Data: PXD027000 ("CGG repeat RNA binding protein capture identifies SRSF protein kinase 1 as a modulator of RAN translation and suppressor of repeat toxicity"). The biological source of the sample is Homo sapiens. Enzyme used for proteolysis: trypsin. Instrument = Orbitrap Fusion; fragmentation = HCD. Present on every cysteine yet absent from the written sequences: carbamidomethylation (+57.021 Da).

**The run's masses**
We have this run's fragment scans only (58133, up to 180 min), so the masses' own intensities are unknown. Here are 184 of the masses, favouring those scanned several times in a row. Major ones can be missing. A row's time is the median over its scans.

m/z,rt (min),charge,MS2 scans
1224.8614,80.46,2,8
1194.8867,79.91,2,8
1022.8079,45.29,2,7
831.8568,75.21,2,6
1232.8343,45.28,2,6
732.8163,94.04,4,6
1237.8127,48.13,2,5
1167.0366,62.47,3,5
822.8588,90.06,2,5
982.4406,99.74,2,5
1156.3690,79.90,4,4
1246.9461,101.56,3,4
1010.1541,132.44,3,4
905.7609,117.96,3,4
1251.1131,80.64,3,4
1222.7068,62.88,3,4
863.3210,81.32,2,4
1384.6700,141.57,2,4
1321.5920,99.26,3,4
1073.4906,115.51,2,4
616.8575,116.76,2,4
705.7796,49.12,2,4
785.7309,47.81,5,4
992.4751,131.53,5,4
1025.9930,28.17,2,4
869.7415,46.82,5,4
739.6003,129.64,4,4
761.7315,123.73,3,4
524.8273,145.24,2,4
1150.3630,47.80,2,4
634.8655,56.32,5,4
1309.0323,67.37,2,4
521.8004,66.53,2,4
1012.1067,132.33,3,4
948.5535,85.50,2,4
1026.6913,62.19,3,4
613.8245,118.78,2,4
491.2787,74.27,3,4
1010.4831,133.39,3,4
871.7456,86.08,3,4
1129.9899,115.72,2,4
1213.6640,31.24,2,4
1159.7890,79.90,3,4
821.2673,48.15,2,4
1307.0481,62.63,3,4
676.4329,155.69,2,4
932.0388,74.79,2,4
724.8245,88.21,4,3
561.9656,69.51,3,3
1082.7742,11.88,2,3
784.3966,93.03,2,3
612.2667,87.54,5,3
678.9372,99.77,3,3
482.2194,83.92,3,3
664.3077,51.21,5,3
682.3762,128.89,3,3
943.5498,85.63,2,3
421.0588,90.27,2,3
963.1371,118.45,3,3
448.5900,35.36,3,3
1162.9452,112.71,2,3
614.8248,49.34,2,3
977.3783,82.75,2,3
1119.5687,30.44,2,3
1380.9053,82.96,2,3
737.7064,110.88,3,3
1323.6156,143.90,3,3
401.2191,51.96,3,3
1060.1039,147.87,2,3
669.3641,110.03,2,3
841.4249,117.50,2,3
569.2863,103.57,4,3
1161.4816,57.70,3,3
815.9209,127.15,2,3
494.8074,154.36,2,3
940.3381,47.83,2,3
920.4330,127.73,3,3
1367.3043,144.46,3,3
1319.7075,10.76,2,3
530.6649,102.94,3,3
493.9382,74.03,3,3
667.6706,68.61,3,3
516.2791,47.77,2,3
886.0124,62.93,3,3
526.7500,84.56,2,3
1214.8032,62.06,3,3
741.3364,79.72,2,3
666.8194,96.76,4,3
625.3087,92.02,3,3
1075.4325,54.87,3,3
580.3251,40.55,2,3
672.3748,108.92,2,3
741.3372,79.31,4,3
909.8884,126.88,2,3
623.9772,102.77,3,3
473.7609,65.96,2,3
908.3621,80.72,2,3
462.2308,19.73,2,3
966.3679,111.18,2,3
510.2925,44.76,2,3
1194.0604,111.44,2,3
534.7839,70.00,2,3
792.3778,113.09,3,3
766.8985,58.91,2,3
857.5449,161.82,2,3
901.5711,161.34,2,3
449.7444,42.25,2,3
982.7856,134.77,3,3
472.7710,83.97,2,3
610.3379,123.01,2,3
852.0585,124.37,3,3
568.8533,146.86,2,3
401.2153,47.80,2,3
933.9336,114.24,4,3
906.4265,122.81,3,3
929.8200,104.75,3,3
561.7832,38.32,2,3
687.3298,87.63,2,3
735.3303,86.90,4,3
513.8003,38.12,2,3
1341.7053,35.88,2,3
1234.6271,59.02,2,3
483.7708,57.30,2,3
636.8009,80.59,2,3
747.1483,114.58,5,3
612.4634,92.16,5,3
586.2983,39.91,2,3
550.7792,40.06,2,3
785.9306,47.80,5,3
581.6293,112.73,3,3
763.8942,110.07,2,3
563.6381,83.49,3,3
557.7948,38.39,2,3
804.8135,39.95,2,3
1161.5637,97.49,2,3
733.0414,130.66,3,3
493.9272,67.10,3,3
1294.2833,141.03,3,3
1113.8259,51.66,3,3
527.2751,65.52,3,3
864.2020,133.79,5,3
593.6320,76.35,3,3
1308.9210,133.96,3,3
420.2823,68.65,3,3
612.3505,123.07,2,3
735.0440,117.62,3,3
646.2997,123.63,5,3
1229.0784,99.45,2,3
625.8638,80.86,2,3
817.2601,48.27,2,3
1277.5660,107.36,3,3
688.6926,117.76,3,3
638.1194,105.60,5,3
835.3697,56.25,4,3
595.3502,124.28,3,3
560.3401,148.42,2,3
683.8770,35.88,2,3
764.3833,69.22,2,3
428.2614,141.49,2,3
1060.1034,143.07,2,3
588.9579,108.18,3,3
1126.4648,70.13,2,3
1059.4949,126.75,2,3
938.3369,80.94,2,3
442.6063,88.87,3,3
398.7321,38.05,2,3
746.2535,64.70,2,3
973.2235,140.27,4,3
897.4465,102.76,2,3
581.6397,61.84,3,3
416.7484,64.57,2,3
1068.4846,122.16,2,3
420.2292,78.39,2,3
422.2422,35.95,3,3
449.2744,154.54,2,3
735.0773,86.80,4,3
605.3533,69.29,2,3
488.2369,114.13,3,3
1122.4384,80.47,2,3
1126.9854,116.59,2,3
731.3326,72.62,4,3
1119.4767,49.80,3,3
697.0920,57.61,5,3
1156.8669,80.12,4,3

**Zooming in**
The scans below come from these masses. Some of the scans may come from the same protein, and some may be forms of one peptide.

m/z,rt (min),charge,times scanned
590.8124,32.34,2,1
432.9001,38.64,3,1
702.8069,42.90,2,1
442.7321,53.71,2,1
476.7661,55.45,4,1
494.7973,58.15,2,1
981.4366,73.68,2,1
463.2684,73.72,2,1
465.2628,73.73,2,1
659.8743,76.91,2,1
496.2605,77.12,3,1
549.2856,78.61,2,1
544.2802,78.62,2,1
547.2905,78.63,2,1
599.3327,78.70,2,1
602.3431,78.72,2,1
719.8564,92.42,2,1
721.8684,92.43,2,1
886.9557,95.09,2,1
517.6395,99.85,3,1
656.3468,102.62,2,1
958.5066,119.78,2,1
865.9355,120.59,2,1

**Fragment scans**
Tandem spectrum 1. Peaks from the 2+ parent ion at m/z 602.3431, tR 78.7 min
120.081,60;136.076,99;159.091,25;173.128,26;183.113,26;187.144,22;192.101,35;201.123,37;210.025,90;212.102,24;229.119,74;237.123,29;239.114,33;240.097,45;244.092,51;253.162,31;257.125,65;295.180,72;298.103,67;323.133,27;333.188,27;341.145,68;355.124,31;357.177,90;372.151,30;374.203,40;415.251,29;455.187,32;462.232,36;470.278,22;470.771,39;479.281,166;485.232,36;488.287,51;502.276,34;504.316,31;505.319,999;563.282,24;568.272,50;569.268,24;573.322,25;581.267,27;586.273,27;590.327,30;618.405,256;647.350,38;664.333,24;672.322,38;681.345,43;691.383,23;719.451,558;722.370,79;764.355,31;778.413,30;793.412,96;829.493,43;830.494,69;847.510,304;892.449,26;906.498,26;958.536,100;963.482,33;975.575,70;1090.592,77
First choice: LDQQTLPLGGR[Label:13C(6)]
Confidence in the match: confident, 99%
Other contenders: nothing close
Marked peaks:
120.081,60 [n/a];136.076,99 [n/a];159.091,25 [n/a];173.128,26 [n/a];183.113,26 [n/a];187.144,22 [n/a];192.101,35 [n/a];201.123,37 [a2];210.025,90 [n/a];212.102,24 [n/a];229.119,74 [b2];237.123,29 [n/a];239.114,33 [n/a];240.097,45 [n/a];244.092,51 [internal DQ];253.162,31 [y5 2+];257.125,65 [internal QQ];295.180,72 [y3];298.103,67 [n/a];323.133,27 [n/a];333.188,27 [n/a];341.145,68 [n/a];355.124,31 [n/a];357.177,90 [b3];372.151,30 [internal DQQ];374.203,40 [n/a];415.251,29 [y8-H2O 2+];455.187,32 [n/a];462.232,36 [n/a];470.278,22 [n/a];470.771,39 [n/a];479.281,166 [y9-H2O 2+];485.232,36 [b4];488.287,51 [y9 2+];502.276,34 [n/a];504.316,31 [n/a];505.319,999 [y5];563.282,24 [n/a];568.272,50 [b5-H2O];569.268,24 [n/a];573.322,25 [n/a];581.267,27 [n/a];586.273,27 [b5];590.327,30 [n/a];618.405,256 [y6];647.350,38 [n/a];664.333,24 [n/a];672.322,38 [n/a];681.345,43 [b6-H2O];691.383,23 [n/a];719.451,558 [y7];722.370,79 [n/a];764.355,31 [n/a];778.413,30 [b7-H2O];793.412,96 [n/a];829.493,43 [y8-H2O];830.494,69 [y8-NH3];847.510,304 [y8];892.449,26 [n/a];906.498,26 [n/a];958.536,100 [y9-NH3];963.482,33 [n/a];975.575,70 [y9];1090.592,77 [y10]

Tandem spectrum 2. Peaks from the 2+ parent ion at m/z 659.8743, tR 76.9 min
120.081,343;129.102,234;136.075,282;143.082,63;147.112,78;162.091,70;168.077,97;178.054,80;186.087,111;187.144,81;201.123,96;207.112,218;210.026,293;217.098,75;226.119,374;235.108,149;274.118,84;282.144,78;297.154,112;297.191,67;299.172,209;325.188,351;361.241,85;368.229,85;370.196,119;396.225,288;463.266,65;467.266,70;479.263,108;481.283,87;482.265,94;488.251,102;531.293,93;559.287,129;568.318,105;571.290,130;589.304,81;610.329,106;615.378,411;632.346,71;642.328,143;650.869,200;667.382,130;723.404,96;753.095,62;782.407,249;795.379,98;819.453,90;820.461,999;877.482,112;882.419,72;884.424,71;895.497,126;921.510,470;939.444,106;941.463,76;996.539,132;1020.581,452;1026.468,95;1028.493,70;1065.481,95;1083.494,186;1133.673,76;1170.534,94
First choice: QGIVTPIEAQTR[Label:13C(6)]
Confidence in the match: confident, 99%
Other contenders: nothing close
Marked peaks:
120.081,343 [n/a];129.102,234 [n/a];136.075,282 [n/a];143.082,63 [n/a];147.112,78 [n/a];162.091,70 [n/a];168.077,97 [b2-H2O];178.054,80 [n/a];186.087,111 [b2];187.144,81 [n/a];201.123,96 [n/a];207.112,218 [n/a];210.026,293 [n/a];217.098,75 [n/a];226.119,374 [n/a];235.108,149 [n/a];274.118,84 [n/a];282.144,78 [b3-NH3];297.154,112 [n/a];297.191,67 [n/a];299.172,209 [b3];325.188,351 [n/a];361.241,85 [n/a];368.229,85 [n/a];370.196,119 [n/a];396.225,288 [n/a];463.266,65 [y4-H2O];467.266,70 [n/a];479.263,108 [n/a];481.283,87 [y4];482.265,94 [b5-NH3];488.251,102 [n/a];531.293,93 [n/a];559.287,129 [n/a];568.318,105 [n/a];571.290,130 [n/a];589.304,81 [n/a];610.329,106 [y5];615.378,411 [n/a];632.346,71 [n/a];642.328,143 [n/a];650.869,200 [precursor-H2O 2+];667.382,130 [n/a];723.404,96 [y6];753.095,62 [n/a];782.407,249 [n/a];795.379,98 [n/a];819.453,90 [n/a];820.461,999 [y7];877.482,112 [n/a];882.419,72 [n/a];884.424,71 [n/a];895.497,126 [n/a];921.510,470 [y8];939.444,106 [n/a];941.463,76 [n/a];996.539,132 [n/a];1020.581,452 [y9];1026.468,95 [n/a];1028.493,70 [n/a];1065.481,95 [n/a];1083.494,186 [n/a];1133.673,76 [y10];1170.534,94 [n/a]

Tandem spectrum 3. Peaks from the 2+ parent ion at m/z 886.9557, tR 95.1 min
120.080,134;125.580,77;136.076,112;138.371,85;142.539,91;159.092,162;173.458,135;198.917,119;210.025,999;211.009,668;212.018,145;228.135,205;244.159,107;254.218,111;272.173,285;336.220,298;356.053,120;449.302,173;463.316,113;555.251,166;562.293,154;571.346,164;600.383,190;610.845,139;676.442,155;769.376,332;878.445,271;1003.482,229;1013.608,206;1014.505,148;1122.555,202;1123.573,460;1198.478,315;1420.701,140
First choice: WMEANQHSLNILGQK[Label:2H(4)]
Confidence in the match: leaning, 80%
Other contenders: something unlisted (doubtful, 20%)
Marked peaks:
120.080,134 [n/a];125.580,77 [n/a];136.076,112 [n/a];138.371,85 [n/a];142.539,91 [n/a];159.092,162 [W immonium];173.458,135 [n/a];198.917,119 [n/a];210.025,999 [n/a];211.009,668 [n/a];212.018,145 [n/a];228.135,205 [n/a];244.159,107 [n/a];254.218,111 [n/a];272.173,285 [n/a];336.220,298 [y3];356.053,120 [n/a];449.302,173 [y4];463.316,113 [n/a];555.251,166 [n/a];562.293,154 [n/a];571.346,164 [y10 2+];600.383,190 [n/a];610.845,139 [n/a];676.442,155 [y6];769.376,332 [n/a];878.445,271 [precursor-NH3 2+];1003.482,229 [n/a];1013.608,206 [y9];1014.505,148 [n/a];1122.555,202 [n/a];1123.573,460 [n/a];1198.478,315 [n/a];1420.701,140 [b12-NH3]

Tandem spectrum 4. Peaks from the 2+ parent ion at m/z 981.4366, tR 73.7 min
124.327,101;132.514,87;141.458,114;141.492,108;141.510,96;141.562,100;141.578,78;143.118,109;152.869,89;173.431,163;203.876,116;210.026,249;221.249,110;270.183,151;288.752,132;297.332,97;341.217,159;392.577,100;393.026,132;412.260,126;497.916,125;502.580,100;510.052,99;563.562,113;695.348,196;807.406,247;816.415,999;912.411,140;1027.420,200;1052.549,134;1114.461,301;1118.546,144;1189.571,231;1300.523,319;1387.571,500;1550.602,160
First choice: GLVAAYSGESDSEEEQER[Label:13C(6)]
Confidence in the match: fairly confident, 90%
Other contenders: nothing close
Marked peaks:
124.327,101 [n/a];132.514,87 [n/a];141.458,114 [n/a];141.492,108 [n/a];141.510,96 [n/a];141.562,100 [n/a];141.578,78 [n/a];143.118,109 [a2];152.869,89 [n/a];173.431,163 [n/a];203.876,116 [n/a];210.026,249 [n/a];221.249,110 [n/a];270.183,151 [b3];288.752,132 [n/a];297.332,97 [n/a];341.217,159 [b4];392.577,100 [n/a];393.026,132 [n/a];412.260,126 [b5];497.916,125 [n/a];502.580,100 [n/a];510.052,99 [n/a];563.562,113 [n/a];695.348,196 [n/a];807.406,247 [n/a];816.415,999 [n/a];912.411,140 [y7];1027.420,200 [y8];1052.549,134 [n/a];1114.461,301 [y9];1118.546,144 [n/a];1189.571,231 [n/a];1300.523,319 [y11];1387.571,500 [y12];1550.602,160 [y13]

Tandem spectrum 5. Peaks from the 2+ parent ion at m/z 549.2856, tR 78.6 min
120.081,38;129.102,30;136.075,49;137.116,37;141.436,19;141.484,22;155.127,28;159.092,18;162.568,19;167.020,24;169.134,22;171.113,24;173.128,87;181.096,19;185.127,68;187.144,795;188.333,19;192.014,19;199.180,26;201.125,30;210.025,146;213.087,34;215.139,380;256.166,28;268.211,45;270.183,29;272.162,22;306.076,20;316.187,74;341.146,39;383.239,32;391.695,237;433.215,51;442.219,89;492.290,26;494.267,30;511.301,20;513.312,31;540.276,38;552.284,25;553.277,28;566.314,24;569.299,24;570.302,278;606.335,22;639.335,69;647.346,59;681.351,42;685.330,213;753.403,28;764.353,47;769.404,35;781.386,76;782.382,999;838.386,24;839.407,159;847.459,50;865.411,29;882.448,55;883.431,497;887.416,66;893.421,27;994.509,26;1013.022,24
First choice: TLTPDQWAR[Label:13C(6)15N(4)]
Confidence in the match: confident, 99%
Other contenders: nothing close
Marked peaks:
120.081,38 [n/a];129.102,30 [n/a];136.075,49 [n/a];137.116,37 [n/a];141.436,19 [n/a];141.484,22 [n/a];155.127,28 [n/a];159.092,18 [W immonium];162.568,19 [n/a];167.020,24 [n/a];169.134,22 [n/a];171.113,24 [n/a];173.128,87 [n/a];181.096,19 [n/a];185.127,68 [y1];187.144,795 [a2];188.333,19 [n/a];192.014,19 [n/a];199.180,26 [n/a];201.125,30 [n/a];210.025,146 [n/a];213.087,34 [internal PD];215.139,380 [b2];256.166,28 [y2];268.211,45 [n/a];270.183,29 [n/a];272.162,22 [n/a];306.076,20 [n/a];316.187,74 [b3];341.146,39 [internal PDQ];383.239,32 [n/a];391.695,237 [y6 2+];433.215,51 [y7-H2O 2+];442.219,89 [y7 2+];492.290,26 [n/a];494.267,30 [n/a];511.301,20 [n/a];513.312,31 [n/a];540.276,38 [precursor-H2O 2+];552.284,25 [n/a];553.277,28 [y4-NH3];566.314,24 [n/a];569.299,24 [n/a];570.302,278 [y4];606.335,22 [n/a];639.335,69 [n/a];647.346,59 [n/a];681.351,42 [n/a];685.330,213 [y5];753.403,28 [n/a];764.353,47 [n/a];769.404,35 [n/a];781.386,76 [n/a];782.382,999 [y6];838.386,24 [n/a];839.407,159 [n/a];847.459,50 [n/a];865.411,29 [y7-H2O];882.448,55 [n/a];883.431,497 [y7];887.416,66 [n/a];893.421,27 [n/a];994.509,26 [n/a];1013.022,24 [n/a]

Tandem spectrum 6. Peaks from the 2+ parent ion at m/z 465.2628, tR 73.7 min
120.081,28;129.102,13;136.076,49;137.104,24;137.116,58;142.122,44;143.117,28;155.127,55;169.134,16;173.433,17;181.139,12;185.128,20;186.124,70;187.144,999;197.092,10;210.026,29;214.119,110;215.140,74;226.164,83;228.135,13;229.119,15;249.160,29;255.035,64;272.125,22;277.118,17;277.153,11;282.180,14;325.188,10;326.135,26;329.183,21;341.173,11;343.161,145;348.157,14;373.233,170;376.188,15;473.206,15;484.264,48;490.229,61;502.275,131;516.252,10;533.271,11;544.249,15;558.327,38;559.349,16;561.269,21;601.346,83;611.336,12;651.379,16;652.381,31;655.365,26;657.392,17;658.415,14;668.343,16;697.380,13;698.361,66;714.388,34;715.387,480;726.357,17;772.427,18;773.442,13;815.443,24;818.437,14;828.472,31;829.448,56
First choice: TINVEFAK[Label:13C(6)15N(2)]
Confidence in the match: confident, 99%
Other contenders: nothing close
Marked peaks:
120.081,28 [F immonium];129.102,13 [n/a];136.076,49 [n/a];137.104,24 [n/a];137.116,58 [y1-H2O];142.122,44 [n/a];143.117,28 [n/a];155.127,55 [y1];169.134,16 [n/a];173.433,17 [n/a];181.139,12 [n/a];185.128,20 [n/a];186.124,70 [internal NV-CO];187.144,999 [a2];197.092,10 [n/a];210.026,29 [n/a];214.119,110 [internal NV];215.140,74 [b2];226.164,83 [y2];228.135,13 [internal IN];229.119,15 [internal VE];249.160,29 [n/a];255.035,64 [n/a];272.125,22 [n/a];277.118,17 [internal EF];277.153,11 [n/a];282.180,14 [n/a];325.188,10 [n/a];326.135,26 [n/a];329.183,21 [b3];341.173,11 [n/a];343.161,145 [internal NVE];348.157,14 [internal EFA];373.233,170 [y3];376.188,15 [internal VEF];473.206,15 [n/a];484.264,48 [y4-H2O];490.229,61 [internal NVEF];502.275,131 [y4];516.252,10 [n/a];533.271,11 [n/a];544.249,15 [n/a];558.327,38 [n/a];559.349,16 [n/a];561.269,21 [n/a];601.346,83 [y5];611.336,12 [n/a];651.379,16 [n/a];652.381,31 [n/a];655.365,26 [n/a];657.392,17 [n/a];658.415,14 [n/a];668.343,16 [n/a];697.380,13 [y6-H2O];698.361,66 [y6-NH3];714.388,34 [n/a];715.387,480 [y6];726.357,17 [n/a];772.427,18 [n/a];773.442,13 [n/a];815.443,24 [n/a];818.437,14 [n/a];828.472,31 [y7];829.448,56 [n/a]

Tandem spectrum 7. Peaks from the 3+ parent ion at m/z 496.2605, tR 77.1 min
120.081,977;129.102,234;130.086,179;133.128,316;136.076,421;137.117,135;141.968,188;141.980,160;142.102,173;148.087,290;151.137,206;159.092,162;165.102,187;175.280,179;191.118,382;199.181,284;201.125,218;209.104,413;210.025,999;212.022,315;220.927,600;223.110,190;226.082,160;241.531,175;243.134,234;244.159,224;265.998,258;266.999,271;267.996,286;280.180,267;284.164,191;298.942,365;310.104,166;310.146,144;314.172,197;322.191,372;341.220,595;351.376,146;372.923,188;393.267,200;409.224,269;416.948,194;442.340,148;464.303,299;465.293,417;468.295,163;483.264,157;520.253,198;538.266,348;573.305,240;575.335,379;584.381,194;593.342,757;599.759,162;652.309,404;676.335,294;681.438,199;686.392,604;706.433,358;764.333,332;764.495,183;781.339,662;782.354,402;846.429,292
First choice: AHLSENELEALEK[Label:2H(4)]
Confidence in the match: confident, 99%
Other contenders: nothing close
Marked peaks:
120.081,977 [n/a];129.102,234 [n/a];130.086,179 [n/a];133.128,316 [y1-H2O];136.076,421 [n/a];137.117,135 [n/a];141.968,188 [n/a];141.980,160 [n/a];142.102,173 [n/a];148.087,290 [n/a];151.137,206 [y1];159.092,162 [n/a];165.102,187 [n/a];175.280,179 [n/a];191.118,382 [n/a];199.181,284 [n/a];201.125,218 [n/a];209.104,413 [b2];210.025,999 [n/a];212.022,315 [n/a];220.927,600 [n/a];223.110,190 [n/a];226.082,160 [n/a];241.531,175 [n/a];243.134,234 [n/a];244.159,224 [n/a];265.998,258 [n/a];266.999,271 [n/a];267.996,286 [n/a];280.180,267 [y2];284.164,191 [n/a];298.942,365 [n/a];310.104,166 [n/a];310.146,144 [n/a];314.172,197 [internal LEA];322.191,372 [b3];341.220,595 [n/a];351.376,146 [n/a];372.923,188 [n/a];393.267,200 [y3];409.224,269 [b4];416.948,194 [n/a];442.340,148 [n/a];464.303,299 [y4];465.293,417 [n/a];468.295,163 [n/a];483.264,157 [n/a];520.253,198 [b5-H2O];538.266,348 [b5];573.305,240 [n/a];575.335,379 [y5-H2O];584.381,194 [n/a];593.342,757 [y5];599.759,162 [n/a];652.309,404 [b6];676.335,294 [n/a];681.438,199 [n/a];686.392,604 [n/a];706.433,358 [y6];764.333,332 [b7-NH3];764.495,183 [n/a];781.339,662 [b7];782.354,402 [n/a];846.429,292 [n/a]

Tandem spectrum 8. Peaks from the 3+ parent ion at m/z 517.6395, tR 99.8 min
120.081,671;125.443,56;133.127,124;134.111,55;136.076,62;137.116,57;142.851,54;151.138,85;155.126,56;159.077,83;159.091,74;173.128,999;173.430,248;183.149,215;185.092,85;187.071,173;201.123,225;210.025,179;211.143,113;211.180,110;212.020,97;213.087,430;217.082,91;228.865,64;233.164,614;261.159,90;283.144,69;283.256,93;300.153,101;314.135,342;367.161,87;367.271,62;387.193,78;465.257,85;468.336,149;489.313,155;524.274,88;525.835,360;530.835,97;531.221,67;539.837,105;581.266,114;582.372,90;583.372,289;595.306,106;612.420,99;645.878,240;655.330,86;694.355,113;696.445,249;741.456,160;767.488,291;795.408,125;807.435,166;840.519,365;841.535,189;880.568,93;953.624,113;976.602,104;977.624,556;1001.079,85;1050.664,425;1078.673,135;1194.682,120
First choice: LFPDTPLALDANK[Label:2H(4)]K[Label:2H(4)]
Confidence in the match: confident, 99%
Other contenders: nothing close
Marked peaks:
120.081,671 [F immonium];125.443,56 [n/a];133.127,124 [y1-H2O];134.111,55 [y1-NH3];136.076,62 [n/a];137.116,57 [n/a];142.851,54 [n/a];151.138,85 [y1];155.126,56 [n/a];159.077,83 [n/a];159.091,74 [n/a];173.128,999 [n/a];173.430,248 [n/a];183.149,215 [n/a];185.092,85 [n/a];187.071,173 [n/a];201.123,225 [n/a];210.025,179 [n/a];211.143,113 [n/a];211.180,110 [n/a];212.020,97 [n/a];213.087,430 [n/a];217.082,91 [n/a];228.865,64 [n/a];233.164,614 [a2];261.159,90 [b2];283.144,69 [n/a];283.256,93 [y2];300.153,101 [internal ALD];314.135,342 [internal PDT];367.161,87 [n/a];367.271,62 [n/a];387.193,78 [n/a];465.257,85 [n/a];468.336,149 [y4];489.313,155 [y9 2+];524.274,88 [internal PDTPL];525.835,360 [n/a];530.835,97 [y10-H2O 2+];531.221,67 [n/a];539.837,105 [y10 2+];581.266,114 [n/a];582.372,90 [n/a];583.372,289 [y5];595.306,106 [internal PDTPLA];612.420,99 [n/a];645.878,240 [y12 2+];655.330,86 [n/a];694.355,113 [n/a];696.445,249 [y6];741.456,160 [n/a];767.488,291 [y7];795.408,125 [n/a];807.435,166 [n/a];840.519,365 [n/a];841.535,189 [n/a];880.568,93 [y8];953.624,113 [n/a];976.602,104 [n/a];977.624,556 [y9];1001.079,85 [n/a];1050.664,425 [n/a];1078.673,135 [y10];1194.682,120 [n/a]

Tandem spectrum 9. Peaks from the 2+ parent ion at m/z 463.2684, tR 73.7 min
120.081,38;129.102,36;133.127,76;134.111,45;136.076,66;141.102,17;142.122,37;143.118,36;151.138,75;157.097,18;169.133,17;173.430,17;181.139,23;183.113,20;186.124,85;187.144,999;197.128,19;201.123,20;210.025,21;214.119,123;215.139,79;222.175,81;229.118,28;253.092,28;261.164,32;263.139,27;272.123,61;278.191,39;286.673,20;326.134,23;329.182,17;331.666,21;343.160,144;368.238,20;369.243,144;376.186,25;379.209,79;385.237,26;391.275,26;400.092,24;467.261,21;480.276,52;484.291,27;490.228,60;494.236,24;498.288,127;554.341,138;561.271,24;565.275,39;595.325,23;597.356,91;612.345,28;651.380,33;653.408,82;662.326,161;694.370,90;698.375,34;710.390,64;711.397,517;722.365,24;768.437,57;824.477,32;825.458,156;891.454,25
Compared with scan 6, this peptide measures about 3.99 Da lighter. Recurring here: scan 6's b2 and b3. Moved by the same mass: that scan's y1 to 151.138, y2 to 222.175, y3 to 369.243, y4 to 498.288, y5 to 597.356.
First choice: TINVEFAK[Label:2H(4)]
Confidence in the match: confident, 99%
Other contenders: nothing close
Marked peaks:
120.081,38 [F immonium];129.102,36 [n/a];133.127,76 [y1-H2O];134.111,45 [y1-NH3];136.076,66 [n/a];141.102,17 [n/a];142.122,37 [n/a];143.118,36 [n/a];151.138,75 [y1];157.097,18 [n/a];169.133,17 [n/a];173.430,17 [n/a];181.139,23 [n/a];183.113,20 [n/a];186.124,85 [internal NV-CO];187.144,999 [a2];197.128,19 [b2-H2O];201.123,20 [internal VE-CO];210.025,21 [n/a];214.119,123 [internal NV];215.139,79 [b2];222.175,81 [y2];229.118,28 [internal VE];253.092,28 [n/a];261.164,32 [n/a];263.139,27 [n/a];272.123,61 [n/a];278.191,39 [n/a];286.673,20 [n/a];326.134,23 [n/a];329.182,17 [b3];331.666,21 [n/a];343.160,144 [internal NVE];368.238,20 [n/a];369.243,144 [y3];376.186,25 [internal VEF];379.209,79 [n/a];385.237,26 [n/a];391.275,26 [n/a];400.092,24 [n/a];467.261,21 [n/a];480.276,52 [y4-H2O];484.291,27 [n/a];490.228,60 [internal NVEF];494.236,24 [n/a];498.288,127 [y4];554.341,138 [n/a];561.271,24 [n/a];565.275,39 [n/a];595.325,23 [n/a];597.356,91 [y5];612.345,28 [n/a];651.380,33 [n/a];653.408,82 [n/a];662.326,161 [n/a];694.370,90 [y6-NH3];698.375,34 [n/a];710.390,64 [n/a];711.397,517 [y6];722.365,24 [n/a];768.437,57 [n/a];824.477,32 [y7];825.458,156 [n/a];891.454,25 [n/a]

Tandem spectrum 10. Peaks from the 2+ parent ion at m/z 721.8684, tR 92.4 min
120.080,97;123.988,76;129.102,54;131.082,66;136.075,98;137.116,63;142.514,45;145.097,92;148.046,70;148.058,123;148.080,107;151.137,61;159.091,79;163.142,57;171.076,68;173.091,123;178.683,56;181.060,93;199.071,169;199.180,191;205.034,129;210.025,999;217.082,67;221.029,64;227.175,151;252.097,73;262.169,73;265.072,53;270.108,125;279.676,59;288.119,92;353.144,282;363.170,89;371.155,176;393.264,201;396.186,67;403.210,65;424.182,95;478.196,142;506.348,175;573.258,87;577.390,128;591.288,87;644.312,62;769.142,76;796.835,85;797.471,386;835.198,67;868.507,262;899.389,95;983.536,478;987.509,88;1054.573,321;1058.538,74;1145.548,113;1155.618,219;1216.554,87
First choice: ESATADAGYAILEK[Label:2H(4)]
Confidence in the match: confident, 99%
Other contenders: nothing close
Marked peaks:
120.080,97 [n/a];123.988,76 [n/a];129.102,54 [n/a];131.082,66 [n/a];136.075,98 [Y immonium];137.116,63 [n/a];142.514,45 [n/a];145.097,92 [internal AT-CO];148.046,70 [n/a];148.058,123 [n/a];148.080,107 [n/a];151.137,61 [y1];159.091,79 [n/a];163.142,57 [n/a];171.076,68 [n/a];173.091,123 [internal AT];178.683,56 [n/a];181.060,93 [n/a];199.071,169 [b2-H2O];199.180,191 [internal IL-CO];205.034,129 [n/a];210.025,999 [n/a];217.082,67 [b2];221.029,64 [n/a];227.175,151 [internal IL];252.097,73 [n/a];262.169,73 [y2-H2O];265.072,53 [n/a];270.108,125 [b3-H2O];279.676,59 [n/a];288.119,92 [b3];353.144,282 [n/a];363.170,89 [n/a];371.155,176 [b4-H2O];393.264,201 [y3];396.186,67 [n/a];403.210,65 [n/a];424.182,95 [n/a];478.196,142 [n/a];506.348,175 [y4];573.258,87 [n/a];577.390,128 [y5];591.288,87 [n/a];644.312,62 [n/a];769.142,76 [n/a];796.835,85 [n/a];797.471,386 [y7];835.198,67 [n/a];868.507,262 [y8];899.389,95 [n/a];983.536,478 [y9];987.509,88 [n/a];1054.573,321 [y10];1058.538,74 [n/a];1145.548,113 [b12-H2O];1155.618,219 [y11];1216.554,87 [n/a]

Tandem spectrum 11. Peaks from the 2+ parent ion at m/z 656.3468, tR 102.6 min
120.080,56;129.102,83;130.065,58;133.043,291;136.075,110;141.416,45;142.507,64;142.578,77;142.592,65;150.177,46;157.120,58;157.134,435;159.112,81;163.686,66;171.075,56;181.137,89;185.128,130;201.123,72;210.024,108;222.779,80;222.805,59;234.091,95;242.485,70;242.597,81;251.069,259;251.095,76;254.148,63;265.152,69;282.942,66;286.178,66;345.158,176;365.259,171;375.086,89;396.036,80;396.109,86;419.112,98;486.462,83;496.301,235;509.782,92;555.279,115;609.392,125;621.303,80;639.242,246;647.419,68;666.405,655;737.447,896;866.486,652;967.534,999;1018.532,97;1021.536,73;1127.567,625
First choice: AICTEAGLMALR[Label:13C(6)]
Confidence in the match: confident, 99%
Other contenders: nothing close
Marked peaks:
120.080,56 [n/a];129.102,83 [n/a];130.065,58 [n/a];133.043,291 [C(cam) immonium];136.075,110 [n/a];141.416,45 [n/a];142.507,64 [n/a];142.578,77 [n/a];142.592,65 [n/a];150.177,46 [n/a];157.120,58 [n/a];157.134,435 [a2];159.112,81 [n/a];163.686,66 [n/a];171.075,56 [n/a];181.137,89 [y1];185.128,130 [b2];201.123,72 [n/a];210.024,108 [n/a];222.779,80 [n/a];222.805,59 [n/a];234.091,95 [n/a];242.485,70 [n/a];242.597,81 [n/a];251.069,259 [n/a];251.095,76 [n/a];254.148,63 [n/a];265.152,69 [n/a];282.942,66 [n/a];286.178,66 [n/a];345.158,176 [b3];365.259,171 [y3];375.086,89 [n/a];396.036,80 [n/a];396.109,86 [n/a];419.112,98 [n/a];486.462,83 [n/a];496.301,235 [y4];509.782,92 [n/a];555.279,115 [y10-H2O 2+];609.392,125 [y5];621.303,80 [n/a];639.242,246 [n/a];647.419,68 [n/a];666.405,655 [y6];737.447,896 [y7];866.486,652 [y8];967.534,999 [y9];1018.532,97 [n/a];1021.536,73 [n/a];1127.567,625 [y10]

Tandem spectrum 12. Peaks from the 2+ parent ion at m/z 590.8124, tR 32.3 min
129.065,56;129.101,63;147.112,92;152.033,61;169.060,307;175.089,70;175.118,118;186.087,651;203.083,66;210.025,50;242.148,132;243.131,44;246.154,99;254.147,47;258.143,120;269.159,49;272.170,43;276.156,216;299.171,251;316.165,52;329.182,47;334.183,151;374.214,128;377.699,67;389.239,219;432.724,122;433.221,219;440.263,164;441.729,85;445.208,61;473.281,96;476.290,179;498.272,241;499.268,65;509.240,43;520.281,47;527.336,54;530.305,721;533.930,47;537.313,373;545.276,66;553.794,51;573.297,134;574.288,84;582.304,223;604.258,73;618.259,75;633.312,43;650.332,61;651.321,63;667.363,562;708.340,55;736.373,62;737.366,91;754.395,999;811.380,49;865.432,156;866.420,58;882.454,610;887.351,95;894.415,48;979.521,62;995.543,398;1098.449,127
First choice: GQLQSHGVQAR
Confidence in the match: confident, 99%
Other contenders: nothing close
Marked peaks:
129.065,56 [n/a];129.101,63 [n/a];147.112,92 [n/a];152.033,61 [n/a];169.060,307 [b2-NH3];175.089,70 [n/a];175.118,118 [y1];186.087,651 [b2];203.083,66 [n/a];210.025,50 [n/a];242.148,132 [internal QL];243.131,44 [n/a];246.154,99 [y2];254.147,47 [n/a];258.143,120 [n/a];269.159,49 [n/a];272.170,43 [n/a];276.156,216 [n/a];299.171,251 [b3];316.165,52 [n/a];329.182,47 [internal LQS];334.183,151 [y6 2+];374.214,128 [y3];377.699,67 [y7 2+];389.239,219 [n/a];432.724,122 [y8-H2O 2+];433.221,219 [y8-NH3 2+];440.263,164 [n/a];441.729,85 [y8 2+];445.208,61 [n/a];473.281,96 [y4];476.290,179 [n/a];498.272,241 [y9 2+];499.268,65 [n/a];509.240,43 [n/a];520.281,47 [n/a];527.336,54 [n/a];530.305,721 [y5];533.930,47 [n/a];537.313,373 [n/a];545.276,66 [n/a];553.794,51 [y10-NH3 2+];573.297,134 [n/a];574.288,84 [n/a];582.304,223 [precursor-NH3 2+];604.258,73 [n/a];618.259,75 [n/a];633.312,43 [b6-H2O];650.332,61 [y6-NH3];651.321,63 [b6];667.363,562 [y6];708.340,55 [b7];736.373,62 [n/a];737.366,91 [y7-NH3];754.395,999 [y7];811.380,49 [n/a];865.432,156 [y8-NH3];866.420,58 [n/a];882.454,610 [y8];887.351,95 [n/a];894.415,48 [n/a];979.521,62 [n/a];995.543,398 [y9];1098.449,127 [n/a]

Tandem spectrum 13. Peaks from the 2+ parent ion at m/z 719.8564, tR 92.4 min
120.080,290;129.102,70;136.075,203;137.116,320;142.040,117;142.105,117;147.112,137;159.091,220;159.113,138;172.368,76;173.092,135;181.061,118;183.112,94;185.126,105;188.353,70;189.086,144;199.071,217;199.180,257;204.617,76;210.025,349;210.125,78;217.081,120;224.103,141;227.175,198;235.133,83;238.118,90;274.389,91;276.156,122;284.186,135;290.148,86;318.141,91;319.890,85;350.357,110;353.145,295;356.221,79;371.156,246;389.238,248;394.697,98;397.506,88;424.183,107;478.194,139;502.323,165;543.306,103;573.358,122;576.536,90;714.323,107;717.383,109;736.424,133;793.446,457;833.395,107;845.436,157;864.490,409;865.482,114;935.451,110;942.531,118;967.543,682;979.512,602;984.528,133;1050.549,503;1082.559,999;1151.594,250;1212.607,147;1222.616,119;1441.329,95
Relative to scan 10, the neutral mass is about 4.02 Da lighter. Shared peaks include scan 10's b2. Shifted by that mass: that scan's y1 to 147.112, y3 to 389.238, y4 to 502.323, y5 to 573.358, y7 to 793.446.
First choice: ESATADAGYAILEK
Confidence in the match: confident, 99%
Other contenders: nothing close
Marked peaks:
120.080,290 [n/a];129.102,70 [y1-H2O];136.075,203 [Y immonium];137.116,320 [n/a];142.040,117 [n/a];142.105,117 [n/a];147.112,137 [y1];159.091,220 [n/a];159.113,138 [n/a];172.368,76 [n/a];173.092,135 [n/a];181.061,118 [n/a];183.112,94 [n/a];185.126,105 [n/a];188.353,70 [n/a];189.086,144 [a2];199.071,217 [b2-H2O];199.180,257 [n/a];204.617,76 [n/a];210.025,349 [n/a];210.125,78 [n/a];217.081,120 [b2];224.103,141 [n/a];227.175,198 [n/a];235.133,83 [n/a];238.118,90 [n/a];274.389,91 [n/a];276.156,122 [y2];284.186,135 [n/a];290.148,86 [n/a];318.141,91 [n/a];319.890,85 [n/a];350.357,110 [n/a];353.145,295 [n/a];356.221,79 [internal ILE];371.156,246 [b4-H2O];389.238,248 [y3];394.697,98 [n/a];397.506,88 [n/a];424.183,107 [n/a];478.194,139 [n/a];502.323,165 [y4];543.306,103 [n/a];573.358,122 [y5];576.536,90 [n/a];714.323,107 [n/a];717.383,109 [n/a];736.424,133 [y6];793.446,457 [y7];833.395,107 [n/a];845.436,157 [n/a];864.490,409 [y8];865.482,114 [n/a];935.451,110 [n/a];942.531,118 [n/a];967.543,682 [n/a];979.512,602 [y9];984.528,133 [n/a];1050.549,503 [y10];1082.559,999 [n/a];1151.594,250 [y11];1212.607,147 [n/a];1222.616,119 [y12];1441.329,95 [n/a]

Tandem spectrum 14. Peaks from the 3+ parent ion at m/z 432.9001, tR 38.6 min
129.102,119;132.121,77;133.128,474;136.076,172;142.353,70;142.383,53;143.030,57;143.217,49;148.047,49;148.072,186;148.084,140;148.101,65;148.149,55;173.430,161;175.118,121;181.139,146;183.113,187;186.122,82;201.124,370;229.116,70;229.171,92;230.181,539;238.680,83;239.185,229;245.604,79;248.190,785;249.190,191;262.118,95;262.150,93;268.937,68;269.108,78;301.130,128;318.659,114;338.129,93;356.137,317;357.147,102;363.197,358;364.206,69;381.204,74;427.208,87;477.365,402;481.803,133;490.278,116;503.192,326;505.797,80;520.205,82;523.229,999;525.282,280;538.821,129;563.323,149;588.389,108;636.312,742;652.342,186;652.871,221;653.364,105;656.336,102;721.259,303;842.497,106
First choice: VSMHYSDPK[Label:2H(4)]PK[Label:2H(4)]
Confidence in the match: tentative, 55%
Other contenders: something unlisted (tentative, 45%)
Marked peaks:
129.102,119 [n/a];132.121,77 [n/a];133.128,474 [y1-H2O];136.076,172 [Y immonium];142.353,70 [n/a];142.383,53 [n/a];143.030,57 [n/a];143.217,49 [n/a];148.047,49 [n/a];148.072,186 [n/a];148.084,140 [n/a];148.101,65 [n/a];148.149,55 [n/a];173.430,161 [n/a];175.118,121 [n/a];181.139,146 [n/a];183.113,187 [n/a];186.122,82 [n/a];201.124,370 [n/a];229.116,70 [n/a];229.171,92 [n/a];230.181,539 [y2-H2O];238.680,83 [n/a];239.185,229 [y4 2+];245.604,79 [n/a];248.190,785 [y2];249.190,191 [n/a];262.118,95 [n/a];262.150,93 [n/a];268.937,68 [n/a];269.108,78 [n/a];301.130,128 [n/a];318.659,114 [n/a];338.129,93 [n/a];356.137,317 [n/a];357.147,102 [n/a];363.197,358 [n/a];364.206,69 [n/a];381.204,74 [n/a];427.208,87 [n/a];477.365,402 [y4];481.803,133 [n/a];490.278,116 [y8 2+];503.192,326 [n/a];505.797,80 [n/a];520.205,82 [n/a];523.229,999 [n/a];525.282,280 [n/a];538.821,129 [n/a];563.323,149 [n/a];588.389,108 [n/a];636.312,742 [n/a];652.342,186 [n/a];652.871,221 [n/a];653.364,105 [n/a];656.336,102 [n/a];721.259,303 [n/a];842.497,106 [y7]

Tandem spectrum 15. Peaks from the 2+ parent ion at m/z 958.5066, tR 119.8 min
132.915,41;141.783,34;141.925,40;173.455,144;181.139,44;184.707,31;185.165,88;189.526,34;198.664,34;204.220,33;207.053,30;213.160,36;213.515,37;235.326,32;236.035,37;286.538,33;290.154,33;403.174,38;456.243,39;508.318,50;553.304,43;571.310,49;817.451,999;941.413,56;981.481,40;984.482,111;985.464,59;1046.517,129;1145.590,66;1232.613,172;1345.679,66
First choice: VLAGETLSVNDPPDVLDR[Label:13C(6)]
Confidence in the match: fairly confident, 90%
Other contenders: nothing close
Marked peaks:
132.915,41 [n/a];141.783,34 [n/a];141.925,40 [n/a];173.455,144 [n/a];181.139,44 [y1];184.707,31 [n/a];185.165,88 [a2];189.526,34 [n/a];198.664,34 [n/a];204.220,33 [n/a];207.053,30 [n/a];213.160,36 [b2];213.515,37 [n/a];235.326,32 [n/a];236.035,37 [n/a];286.538,33 [n/a];290.154,33 [n/a];403.174,38 [n/a];456.243,39 [n/a];508.318,50 [y4];553.304,43 [b6-H2O];571.310,49 [b6];817.451,999 [y7];941.413,56 [n/a];981.481,40 [n/a];984.482,111 [n/a];985.464,59 [n/a];1046.517,129 [y9];1145.590,66 [y10];1232.613,172 [y11];1345.679,66 [n/a]

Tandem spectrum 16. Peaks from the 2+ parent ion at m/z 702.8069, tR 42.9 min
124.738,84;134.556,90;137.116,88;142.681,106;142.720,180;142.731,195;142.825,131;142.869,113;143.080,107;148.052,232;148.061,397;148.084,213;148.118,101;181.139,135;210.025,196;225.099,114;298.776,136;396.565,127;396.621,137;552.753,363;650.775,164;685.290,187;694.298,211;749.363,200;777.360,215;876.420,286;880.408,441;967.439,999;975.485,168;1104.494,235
First choice: NADHSMNYQYR[Label:13C(6)]
Confidence in the match: confident, 99%
Other contenders: nothing close
Marked peaks:
124.738,84 [n/a];134.556,90 [n/a];137.116,88 [n/a];142.681,106 [n/a];142.720,180 [n/a];142.731,195 [n/a];142.825,131 [n/a];142.869,113 [n/a];143.080,107 [n/a];148.052,232 [n/a];148.061,397 [n/a];148.084,213 [n/a];148.118,101 [n/a];181.139,135 [y1];210.025,196 [n/a];225.099,114 [internal HS];298.776,136 [n/a];396.565,127 [n/a];396.621,137 [n/a];552.753,363 [y8 2+];650.775,164 [n/a];685.290,187 [n/a];694.298,211 [precursor-NH3 2+];749.363,200 [y5];777.360,215 [n/a];876.420,286 [n/a];880.408,441 [y6];967.439,999 [y7];975.485,168 [n/a];1104.494,235 [y8]

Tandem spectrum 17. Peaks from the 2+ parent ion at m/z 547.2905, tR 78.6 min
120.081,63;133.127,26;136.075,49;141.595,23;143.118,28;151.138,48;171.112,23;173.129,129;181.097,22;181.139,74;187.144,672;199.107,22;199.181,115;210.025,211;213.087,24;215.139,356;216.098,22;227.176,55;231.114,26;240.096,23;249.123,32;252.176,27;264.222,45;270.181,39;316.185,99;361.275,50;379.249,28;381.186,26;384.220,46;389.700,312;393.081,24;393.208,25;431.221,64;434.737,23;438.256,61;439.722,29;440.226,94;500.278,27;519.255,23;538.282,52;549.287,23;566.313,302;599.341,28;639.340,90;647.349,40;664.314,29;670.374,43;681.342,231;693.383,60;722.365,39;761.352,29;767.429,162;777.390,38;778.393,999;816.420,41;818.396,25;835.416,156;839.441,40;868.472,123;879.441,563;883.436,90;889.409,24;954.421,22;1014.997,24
Compared with scan 5, the neutral mass is about 3.99 Da lighter. Recurring here: scan 5's b2 and b3. Moved by the same mass: scan 5's y1 to 181.139, y2 to 252.176, y4 to 566.313, y5 to 681.342, y6 to 778.393.
First choice: TLTPDQWAR[Label:13C(6)]
Confidence in the match: confident, 99%
Other contenders: nothing close
Marked peaks:
120.081,63 [n/a];133.127,26 [n/a];136.075,49 [n/a];141.595,23 [n/a];143.118,28 [n/a];151.138,48 [n/a];171.112,23 [internal TP-CO];173.129,129 [n/a];181.097,22 [internal TP-H2O];181.139,74 [y1];187.144,672 [a2];199.107,22 [internal TP];199.181,115 [n/a];210.025,211 [n/a];213.087,24 [internal PD];215.139,356 [b2];216.098,22 [n/a];227.176,55 [n/a];231.114,26 [n/a];240.096,23 [n/a];249.123,32 [n/a];252.176,27 [y2];264.222,45 [n/a];270.181,39 [n/a];316.185,99 [b3];361.275,50 [n/a];379.249,28 [n/a];381.186,26 [y6-NH3 2+];384.220,46 [n/a];389.700,312 [y6 2+];393.081,24 [n/a];393.208,25 [n/a];431.221,64 [y7-H2O 2+];434.737,23 [n/a];438.256,61 [y3];439.722,29 [n/a];440.226,94 [y7 2+];500.278,27 [n/a];519.255,23 [n/a];538.282,52 [precursor-H2O 2+];549.287,23 [y4-NH3];566.313,302 [y4];599.341,28 [n/a];639.340,90 [n/a];647.349,40 [n/a];664.314,29 [y5-NH3];670.374,43 [n/a];681.342,231 [y5];693.383,60 [n/a];722.365,39 [n/a];761.352,29 [n/a];767.429,162 [n/a];777.390,38 [n/a];778.393,999 [y6];816.420,41 [n/a];818.396,25 [n/a];835.416,156 [n/a];839.441,40 [n/a];868.472,123 [n/a];879.441,563 [y7];883.436,90 [n/a];889.409,24 [n/a];954.421,22 [n/a];1014.997,24 [n/a]

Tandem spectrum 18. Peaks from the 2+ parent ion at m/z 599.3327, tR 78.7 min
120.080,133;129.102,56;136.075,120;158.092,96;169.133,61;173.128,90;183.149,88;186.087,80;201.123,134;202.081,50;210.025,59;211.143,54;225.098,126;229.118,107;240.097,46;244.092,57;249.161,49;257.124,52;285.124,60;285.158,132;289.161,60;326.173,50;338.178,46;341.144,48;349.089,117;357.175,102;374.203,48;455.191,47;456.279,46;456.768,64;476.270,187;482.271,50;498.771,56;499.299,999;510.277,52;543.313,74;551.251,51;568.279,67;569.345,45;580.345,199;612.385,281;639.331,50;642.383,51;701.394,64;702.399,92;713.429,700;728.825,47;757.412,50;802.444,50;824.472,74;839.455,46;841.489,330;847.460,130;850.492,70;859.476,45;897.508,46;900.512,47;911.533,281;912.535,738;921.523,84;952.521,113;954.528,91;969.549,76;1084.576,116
Compared with scan 1, this peptide measures about 6.02 Da lighter. The peaks in common include that scan's b2 and b3. Shifted by that mass: scan 1's y3 to 289.161, y5 to 499.299, y6 to 612.385, y7 to 713.429, y8 to 841.489.
First choice: LDQQTLPLGGR
Confidence in the match: confident, 99%
Other contenders: nothing close
Marked peaks:
120.080,133 [n/a];129.102,56 [n/a];136.075,120 [n/a];158.092,96 [y1-NH3];169.133,61 [n/a];173.128,90 [n/a];183.149,88 [internal LP-CO];186.087,80 [n/a];201.123,134 [a2];202.081,50 [n/a];210.025,59 [n/a];211.143,54 [internal LP];225.098,126 [n/a];229.118,107 [b2];240.097,46 [n/a];244.092,57 [internal DQ];249.161,49 [n/a];257.124,52 [internal QQ];285.124,60 [n/a];285.158,132 [n/a];289.161,60 [y3];326.173,50 [n/a];338.178,46 [n/a];341.144,48 [n/a];349.089,117 [n/a];357.175,102 [b3];374.203,48 [n/a];455.191,47 [n/a];456.279,46 [n/a];456.768,64 [n/a];476.270,187 [y9-H2O 2+];482.271,50 [y5-NH3];498.771,56 [n/a];499.299,999 [y5];510.277,52 [n/a];543.313,74 [n/a];551.251,51 [n/a];568.279,67 [b5-H2O];569.345,45 [n/a];580.345,199 [n/a];612.385,281 [y6];639.331,50 [n/a];642.383,51 [n/a];701.394,64 [n/a];702.399,92 [n/a];713.429,700 [y7];728.825,47 [n/a];757.412,50 [n/a];802.444,50 [n/a];824.472,74 [y8-NH3];839.455,46 [n/a];841.489,330 [y8];847.460,130 [n/a];850.492,70 [n/a];859.476,45 [n/a];897.508,46 [n/a];900.512,47 [n/a];911.533,281 [n/a];912.535,738 [n/a];921.523,84 [n/a];952.521,113 [y9-NH3];954.528,91 [n/a];969.549,76 [y9];1084.576,116 [y10]

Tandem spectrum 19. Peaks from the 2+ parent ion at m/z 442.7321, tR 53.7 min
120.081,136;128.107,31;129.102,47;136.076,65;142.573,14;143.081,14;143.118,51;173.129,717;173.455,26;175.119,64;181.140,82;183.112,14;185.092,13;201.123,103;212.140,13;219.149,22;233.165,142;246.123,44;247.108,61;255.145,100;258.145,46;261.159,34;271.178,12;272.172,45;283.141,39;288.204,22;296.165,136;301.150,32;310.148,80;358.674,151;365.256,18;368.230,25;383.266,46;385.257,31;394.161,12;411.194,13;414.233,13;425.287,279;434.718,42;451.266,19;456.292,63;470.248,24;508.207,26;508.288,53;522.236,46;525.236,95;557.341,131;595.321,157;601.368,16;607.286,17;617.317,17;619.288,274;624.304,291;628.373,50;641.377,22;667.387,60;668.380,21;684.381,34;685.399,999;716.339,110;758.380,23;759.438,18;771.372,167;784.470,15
First choice: IFVNDDR[Label:13C(6)]
Confidence in the match: confident, 99%
Other contenders: nothing close
Marked peaks:
120.081,136 [F immonium];128.107,31 [n/a];129.102,47 [n/a];136.076,65 [n/a];142.573,14 [n/a];143.081,14 [n/a];143.118,51 [n/a];173.129,717 [n/a];173.455,26 [n/a];175.119,64 [n/a];181.140,82 [y1];183.112,14 [n/a];185.092,13 [n/a];201.123,103 [n/a];212.140,13 [n/a];219.149,22 [n/a];233.165,142 [a2];246.123,44 [n/a];247.108,61 [n/a];255.145,100 [n/a];258.145,46 [n/a];261.159,34 [b2];271.178,12 [n/a];272.172,45 [n/a];283.141,39 [n/a];288.204,22 [n/a];296.165,136 [y2];301.150,32 [n/a];310.148,80 [n/a];358.674,151 [n/a];365.256,18 [n/a];368.230,25 [n/a];383.266,46 [n/a];385.257,31 [n/a];394.161,12 [y3-NH3];411.194,13 [y3];414.233,13 [n/a];425.287,279 [n/a];434.718,42 [n/a];451.266,19 [n/a];456.292,63 [n/a];470.248,24 [n/a];508.207,26 [y4-NH3];508.288,53 [n/a];522.236,46 [n/a];525.236,95 [y4];557.341,131 [n/a];595.321,157 [n/a];601.368,16 [n/a];607.286,17 [n/a];617.317,17 [n/a];619.288,274 [n/a];624.304,291 [y5];628.373,50 [n/a];641.377,22 [n/a];667.387,60 [n/a];668.380,21 [n/a];684.381,34 [n/a];685.399,999 [n/a];716.339,110 [n/a];758.380,23 [n/a];759.438,18 [n/a];771.372,167 [y6];784.470,15 [n/a]

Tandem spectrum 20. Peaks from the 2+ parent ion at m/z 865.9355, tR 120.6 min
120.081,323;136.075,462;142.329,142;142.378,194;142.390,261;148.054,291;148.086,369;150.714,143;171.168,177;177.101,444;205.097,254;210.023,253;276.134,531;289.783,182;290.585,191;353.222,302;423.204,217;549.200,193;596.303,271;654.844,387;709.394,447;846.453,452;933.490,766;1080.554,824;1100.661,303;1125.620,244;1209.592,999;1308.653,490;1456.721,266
First choice: GFAFVEFSHLQDATR[Label:13C(6)]
Confidence in the match: confident, 99%
Other contenders: nothing close
Marked peaks:
120.081,323 [F immonium];136.075,462 [n/a];142.329,142 [n/a];142.378,194 [n/a];142.390,261 [n/a];148.054,291 [n/a];148.086,369 [n/a];150.714,143 [n/a];171.168,177 [n/a];177.101,444 [a2];205.097,254 [b2];210.023,253 [n/a];276.134,531 [b3];289.783,182 [n/a];290.585,191 [n/a];353.222,302 [y3];423.204,217 [b4];549.200,193 [n/a];596.303,271 [y5];654.844,387 [y11 2+];709.394,447 [y6];846.453,452 [y7];933.490,766 [y8];1080.554,824 [y9];1100.661,303 [n/a];1125.620,244 [n/a];1209.592,999 [y10];1308.653,490 [y11];1456.721,266 [n/a]

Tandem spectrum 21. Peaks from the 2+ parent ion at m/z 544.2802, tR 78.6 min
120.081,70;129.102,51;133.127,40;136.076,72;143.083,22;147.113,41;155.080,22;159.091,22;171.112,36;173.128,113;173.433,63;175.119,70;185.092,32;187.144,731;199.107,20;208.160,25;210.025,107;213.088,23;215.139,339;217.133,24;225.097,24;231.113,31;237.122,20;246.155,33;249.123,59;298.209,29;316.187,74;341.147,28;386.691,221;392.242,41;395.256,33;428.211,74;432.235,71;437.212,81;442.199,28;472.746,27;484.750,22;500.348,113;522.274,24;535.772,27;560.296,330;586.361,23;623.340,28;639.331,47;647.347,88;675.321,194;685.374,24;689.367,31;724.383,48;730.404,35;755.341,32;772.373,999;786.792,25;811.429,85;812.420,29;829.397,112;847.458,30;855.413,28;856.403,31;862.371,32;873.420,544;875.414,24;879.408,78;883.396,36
Against scan 17, this peptide measures about 6.02 Da lighter. Shared peaks include that scan's b2 and b3. Shifted by that mass: scan 17's y1 to 175.119, y2 to 246.155, y3 to 432.235, y4 to 560.296, y5 to 675.321.
First choice: TLTPDQWAR
Confidence in the match: confident, 99%
Other contenders: nothing close
Marked peaks:
120.081,70 [n/a];129.102,51 [n/a];133.127,40 [n/a];136.076,72 [n/a];143.083,22 [n/a];147.113,41 [n/a];155.080,22 [n/a];159.091,22 [W immonium];171.112,36 [internal TP-CO];173.128,113 [n/a];173.433,63 [n/a];175.119,70 [y1];185.092,32 [internal PD-CO];187.144,731 [a2];199.107,20 [internal TP];208.160,25 [n/a];210.025,107 [n/a];213.088,23 [internal PD];215.139,339 [b2];217.133,24 [n/a];225.097,24 [n/a];231.113,31 [n/a];237.122,20 [n/a];246.155,33 [y2];249.123,59 [n/a];298.209,29 [n/a];316.187,74 [b3];341.147,28 [internal PDQ];386.691,221 [y6 2+];392.242,41 [n/a];395.256,33 [n/a];428.211,74 [y7-H2O 2+];432.235,71 [y3];437.212,81 [y7 2+];442.199,28 [n/a];472.746,27 [n/a];484.750,22 [y8-H2O 2+];500.348,113 [n/a];522.274,24 [n/a];535.772,27 [n/a];560.296,330 [y4];586.361,23 [n/a];623.340,28 [n/a];639.331,47 [n/a];647.347,88 [n/a];675.321,194 [y5];685.374,24 [n/a];689.367,31 [n/a];724.383,48 [n/a];730.404,35 [n/a];755.341,32 [y6-NH3];772.373,999 [y6];786.792,25 [n/a];811.429,85 [n/a];812.420,29 [n/a];829.397,112 [n/a];847.458,30 [n/a];855.413,28 [y7-H2O];856.403,31 [n/a];862.371,32 [n/a];873.420,544 [y7];875.414,24 [n/a];879.408,78 [n/a];883.396,36 [n/a]

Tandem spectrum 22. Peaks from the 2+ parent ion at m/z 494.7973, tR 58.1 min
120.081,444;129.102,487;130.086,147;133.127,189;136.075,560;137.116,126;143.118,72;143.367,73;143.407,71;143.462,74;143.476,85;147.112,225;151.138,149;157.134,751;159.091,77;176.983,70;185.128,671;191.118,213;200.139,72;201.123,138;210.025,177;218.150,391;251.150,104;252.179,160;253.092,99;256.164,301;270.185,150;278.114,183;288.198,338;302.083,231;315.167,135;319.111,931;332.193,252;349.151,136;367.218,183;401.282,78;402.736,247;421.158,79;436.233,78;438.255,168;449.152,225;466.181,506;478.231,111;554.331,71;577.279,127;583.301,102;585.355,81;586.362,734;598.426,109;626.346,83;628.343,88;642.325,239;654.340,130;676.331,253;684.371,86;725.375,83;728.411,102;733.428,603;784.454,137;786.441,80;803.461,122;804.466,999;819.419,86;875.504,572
First choice: LAAFGQLHK[Label:2H(4)]
Confidence in the match: confident, 99%
Other contenders: nothing close
Marked peaks:
120.081,444 [F immonium];129.102,487 [n/a];130.086,147 [n/a];133.127,189 [y1-H2O];136.075,560 [n/a];137.116,126 [n/a];143.118,72 [n/a];143.367,73 [n/a];143.407,71 [n/a];143.462,74 [n/a];143.476,85 [n/a];147.112,225 [n/a];151.138,149 [y1];157.134,751 [a2];159.091,77 [n/a];176.983,70 [n/a];185.128,671 [b2];191.118,213 [n/a];200.139,72 [n/a];201.123,138 [n/a];210.025,177 [n/a];218.150,391 [n/a];251.150,104 [internal LH];252.179,160 [n/a];253.092,99 [n/a];256.164,301 [b3];270.185,150 [y2-H2O];278.114,183 [n/a];288.198,338 [y2];302.083,231 [n/a];315.167,135 [n/a];319.111,931 [n/a];332.193,252 [n/a];349.151,136 [n/a];367.218,183 [y6 2+];401.282,78 [y3];402.736,247 [y7 2+];421.158,79 [n/a];436.233,78 [internal GQLH];438.255,168 [y8 2+];449.152,225 [n/a];466.181,506 [n/a];478.231,111 [n/a];554.331,71 [n/a];577.279,127 [n/a];583.301,102 [n/a];585.355,81 [n/a];586.362,734 [y5];598.426,109 [n/a];626.346,83 [n/a];628.343,88 [n/a];642.325,239 [n/a];654.340,130 [n/a];676.331,253 [n/a];684.371,86 [b7-NH3];725.375,83 [n/a];728.411,102 [n/a];733.428,603 [y6];784.454,137 [n/a];786.441,80 [n/a];803.461,122 [n/a];804.466,999 [y7];819.419,86 [n/a];875.504,572 [y8]

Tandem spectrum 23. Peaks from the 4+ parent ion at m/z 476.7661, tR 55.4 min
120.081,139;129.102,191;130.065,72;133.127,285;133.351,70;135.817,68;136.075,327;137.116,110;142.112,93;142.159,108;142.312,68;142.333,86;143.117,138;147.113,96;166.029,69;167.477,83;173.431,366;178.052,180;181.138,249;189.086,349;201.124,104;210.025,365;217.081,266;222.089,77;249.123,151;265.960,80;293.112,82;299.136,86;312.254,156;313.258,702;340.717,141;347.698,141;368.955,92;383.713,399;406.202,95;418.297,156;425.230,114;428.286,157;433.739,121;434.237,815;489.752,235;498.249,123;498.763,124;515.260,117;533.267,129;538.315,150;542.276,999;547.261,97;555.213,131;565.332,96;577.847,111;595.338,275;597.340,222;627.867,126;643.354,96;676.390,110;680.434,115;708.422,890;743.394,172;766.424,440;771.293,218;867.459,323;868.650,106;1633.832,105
First choice: GLK[Label:2H(4)]YELISETGGSHDK[Label:2H(4)]R[Label:13C(6)]
Confidence in the match: confident, 99%
Other contenders: nothing close
Marked peaks:
120.081,139 [n/a];129.102,191 [n/a];130.065,72 [n/a];133.127,285 [n/a];133.351,70 [n/a];135.817,68 [n/a];136.075,327 [Y immonium];137.116,110 [n/a];142.112,93 [n/a];142.159,108 [n/a];142.312,68 [n/a];142.333,86 [n/a];143.117,138 [a2];147.113,96 [n/a];166.029,69 [n/a];167.477,83 [n/a];173.431,366 [n/a];178.052,180 [n/a];181.138,249 [y1];189.086,349 [internal SE-CO];201.124,104 [internal IS];210.025,365 [n/a];217.081,266 [internal SE];222.089,77 [n/a];249.123,151 [n/a];265.960,80 [n/a];293.112,82 [internal YE];299.136,86 [n/a];312.254,156 [n/a];313.258,702 [y2];340.717,141 [n/a];347.698,141 [n/a];368.955,92 [n/a];383.713,399 [y7 2+];406.202,95 [n/a];418.297,156 [n/a];425.230,114 [y8-H2O 2+];428.286,157 [y3];433.739,121 [n/a];434.237,815 [y8 2+];489.752,235 [y9-H2O 2+];498.249,123 [n/a];498.763,124 [y9 2+];515.260,117 [n/a];533.267,129 [y10-H2O 2+];538.315,150 [internal LK[Label:2H(4)]YE];542.276,999 [y10 2+];547.261,97 [n/a];555.213,131 [n/a];565.332,96 [n/a];577.847,111 [n/a];595.338,275 [b5];597.340,222 [n/a];627.867,126 [n/a];643.354,96 [n/a];676.390,110 [n/a];680.434,115 [n/a];708.422,890 [b6];743.394,172 [n/a];766.424,440 [y7];771.293,218 [n/a];867.459,323 [y8];868.650,106 [n/a];1633.832,105 [n/a]

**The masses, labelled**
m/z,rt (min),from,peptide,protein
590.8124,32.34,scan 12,GQLQSHGVQAR,RBM10
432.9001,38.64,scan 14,VSMHYSDPK[Label:2H(4)]PK[Label:2H(4)] (uncertain),"RBM10, if the peptide is right"
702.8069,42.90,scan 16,NADHSMNYQYR[Label:13C(6)],ILF3
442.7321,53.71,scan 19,IFVNDDR[Label:13C(6)],ILF3
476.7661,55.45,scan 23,GLK[Label:2H(4)]YELISETGGSHDK[Label:2H(4)]R[Label:13C(6)],ILF3 (or a close relative)
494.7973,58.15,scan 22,LAAFGQLHK[Label:2H(4)],ILF3
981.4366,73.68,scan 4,GLVAAYSGESDSEEEQER[Label:13C(6)],RBM10
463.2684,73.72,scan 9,TINVEFAK[Label:2H(4)],RBM10
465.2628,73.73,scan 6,TINVEFAK[Label:13C(6)15N(2)],RBM10
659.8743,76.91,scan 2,QGIVTPIEAQTR[Label:13C(6)],RBM10
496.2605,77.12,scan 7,AHLSENELEALEK[Label:2H(4)],RBM10
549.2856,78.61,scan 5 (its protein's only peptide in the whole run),TLTPDQWAR[Label:13C(6)15N(4)],BOLA2 (rests on one peptide)
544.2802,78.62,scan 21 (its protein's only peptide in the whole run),TLTPDQWAR,BOLA2 (rests on one peptide)
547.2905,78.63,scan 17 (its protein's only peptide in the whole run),TLTPDQWAR[Label:13C(6)],BOLA2 (rests on one peptide)
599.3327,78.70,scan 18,LDQQTLPLGGR,RBM10
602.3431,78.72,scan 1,LDQQTLPLGGR[Label:13C(6)],RBM10
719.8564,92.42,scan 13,ESATADAGYAILEK,RBM10
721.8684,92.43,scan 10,ESATADAGYAILEK[Label:2H(4)],RBM10
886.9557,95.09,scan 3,WMEANQHSLNILGQK[Label:2H(4)] (uncertain),"RBM10, if the peptide is right"
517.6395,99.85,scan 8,LFPDTPLALDANK[Label:2H(4)]K[Label:2H(4)],ILF3
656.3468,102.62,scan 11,AICTEAGLMALR[Label:13C(6)],PSMC1
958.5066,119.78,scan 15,VLAGETLSVNDPPDVLDR[Label:13C(6)],ILF3
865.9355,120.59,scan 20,GFAFVEFSHLQDATR[Label:13C(6)],RBM10

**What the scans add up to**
- Scans 1, 2, 4, 6, 7, 9, 10, 12, 13, 18 and 20: 8 peptides of RNA-binding protein 10 (RBM10, P98175). These scans cover residues 147-157, 172-186, 253-263, 376-383, 686-699, 727-744, 794-806 and 882-893 of its 930 residues. Scans 3 and 14 may belong here too.
- Scans 8, 15, 16, 19, 22 and 23: 6 peptides of Interleukin enhancer-binding factor 3 (ILF3, Q12906). These scans cover residues 6-12, 183-200, 324-332, 538-554, 588-601 and 884-894 of its 894 residues. 1 of the peptides could also come from a close relative.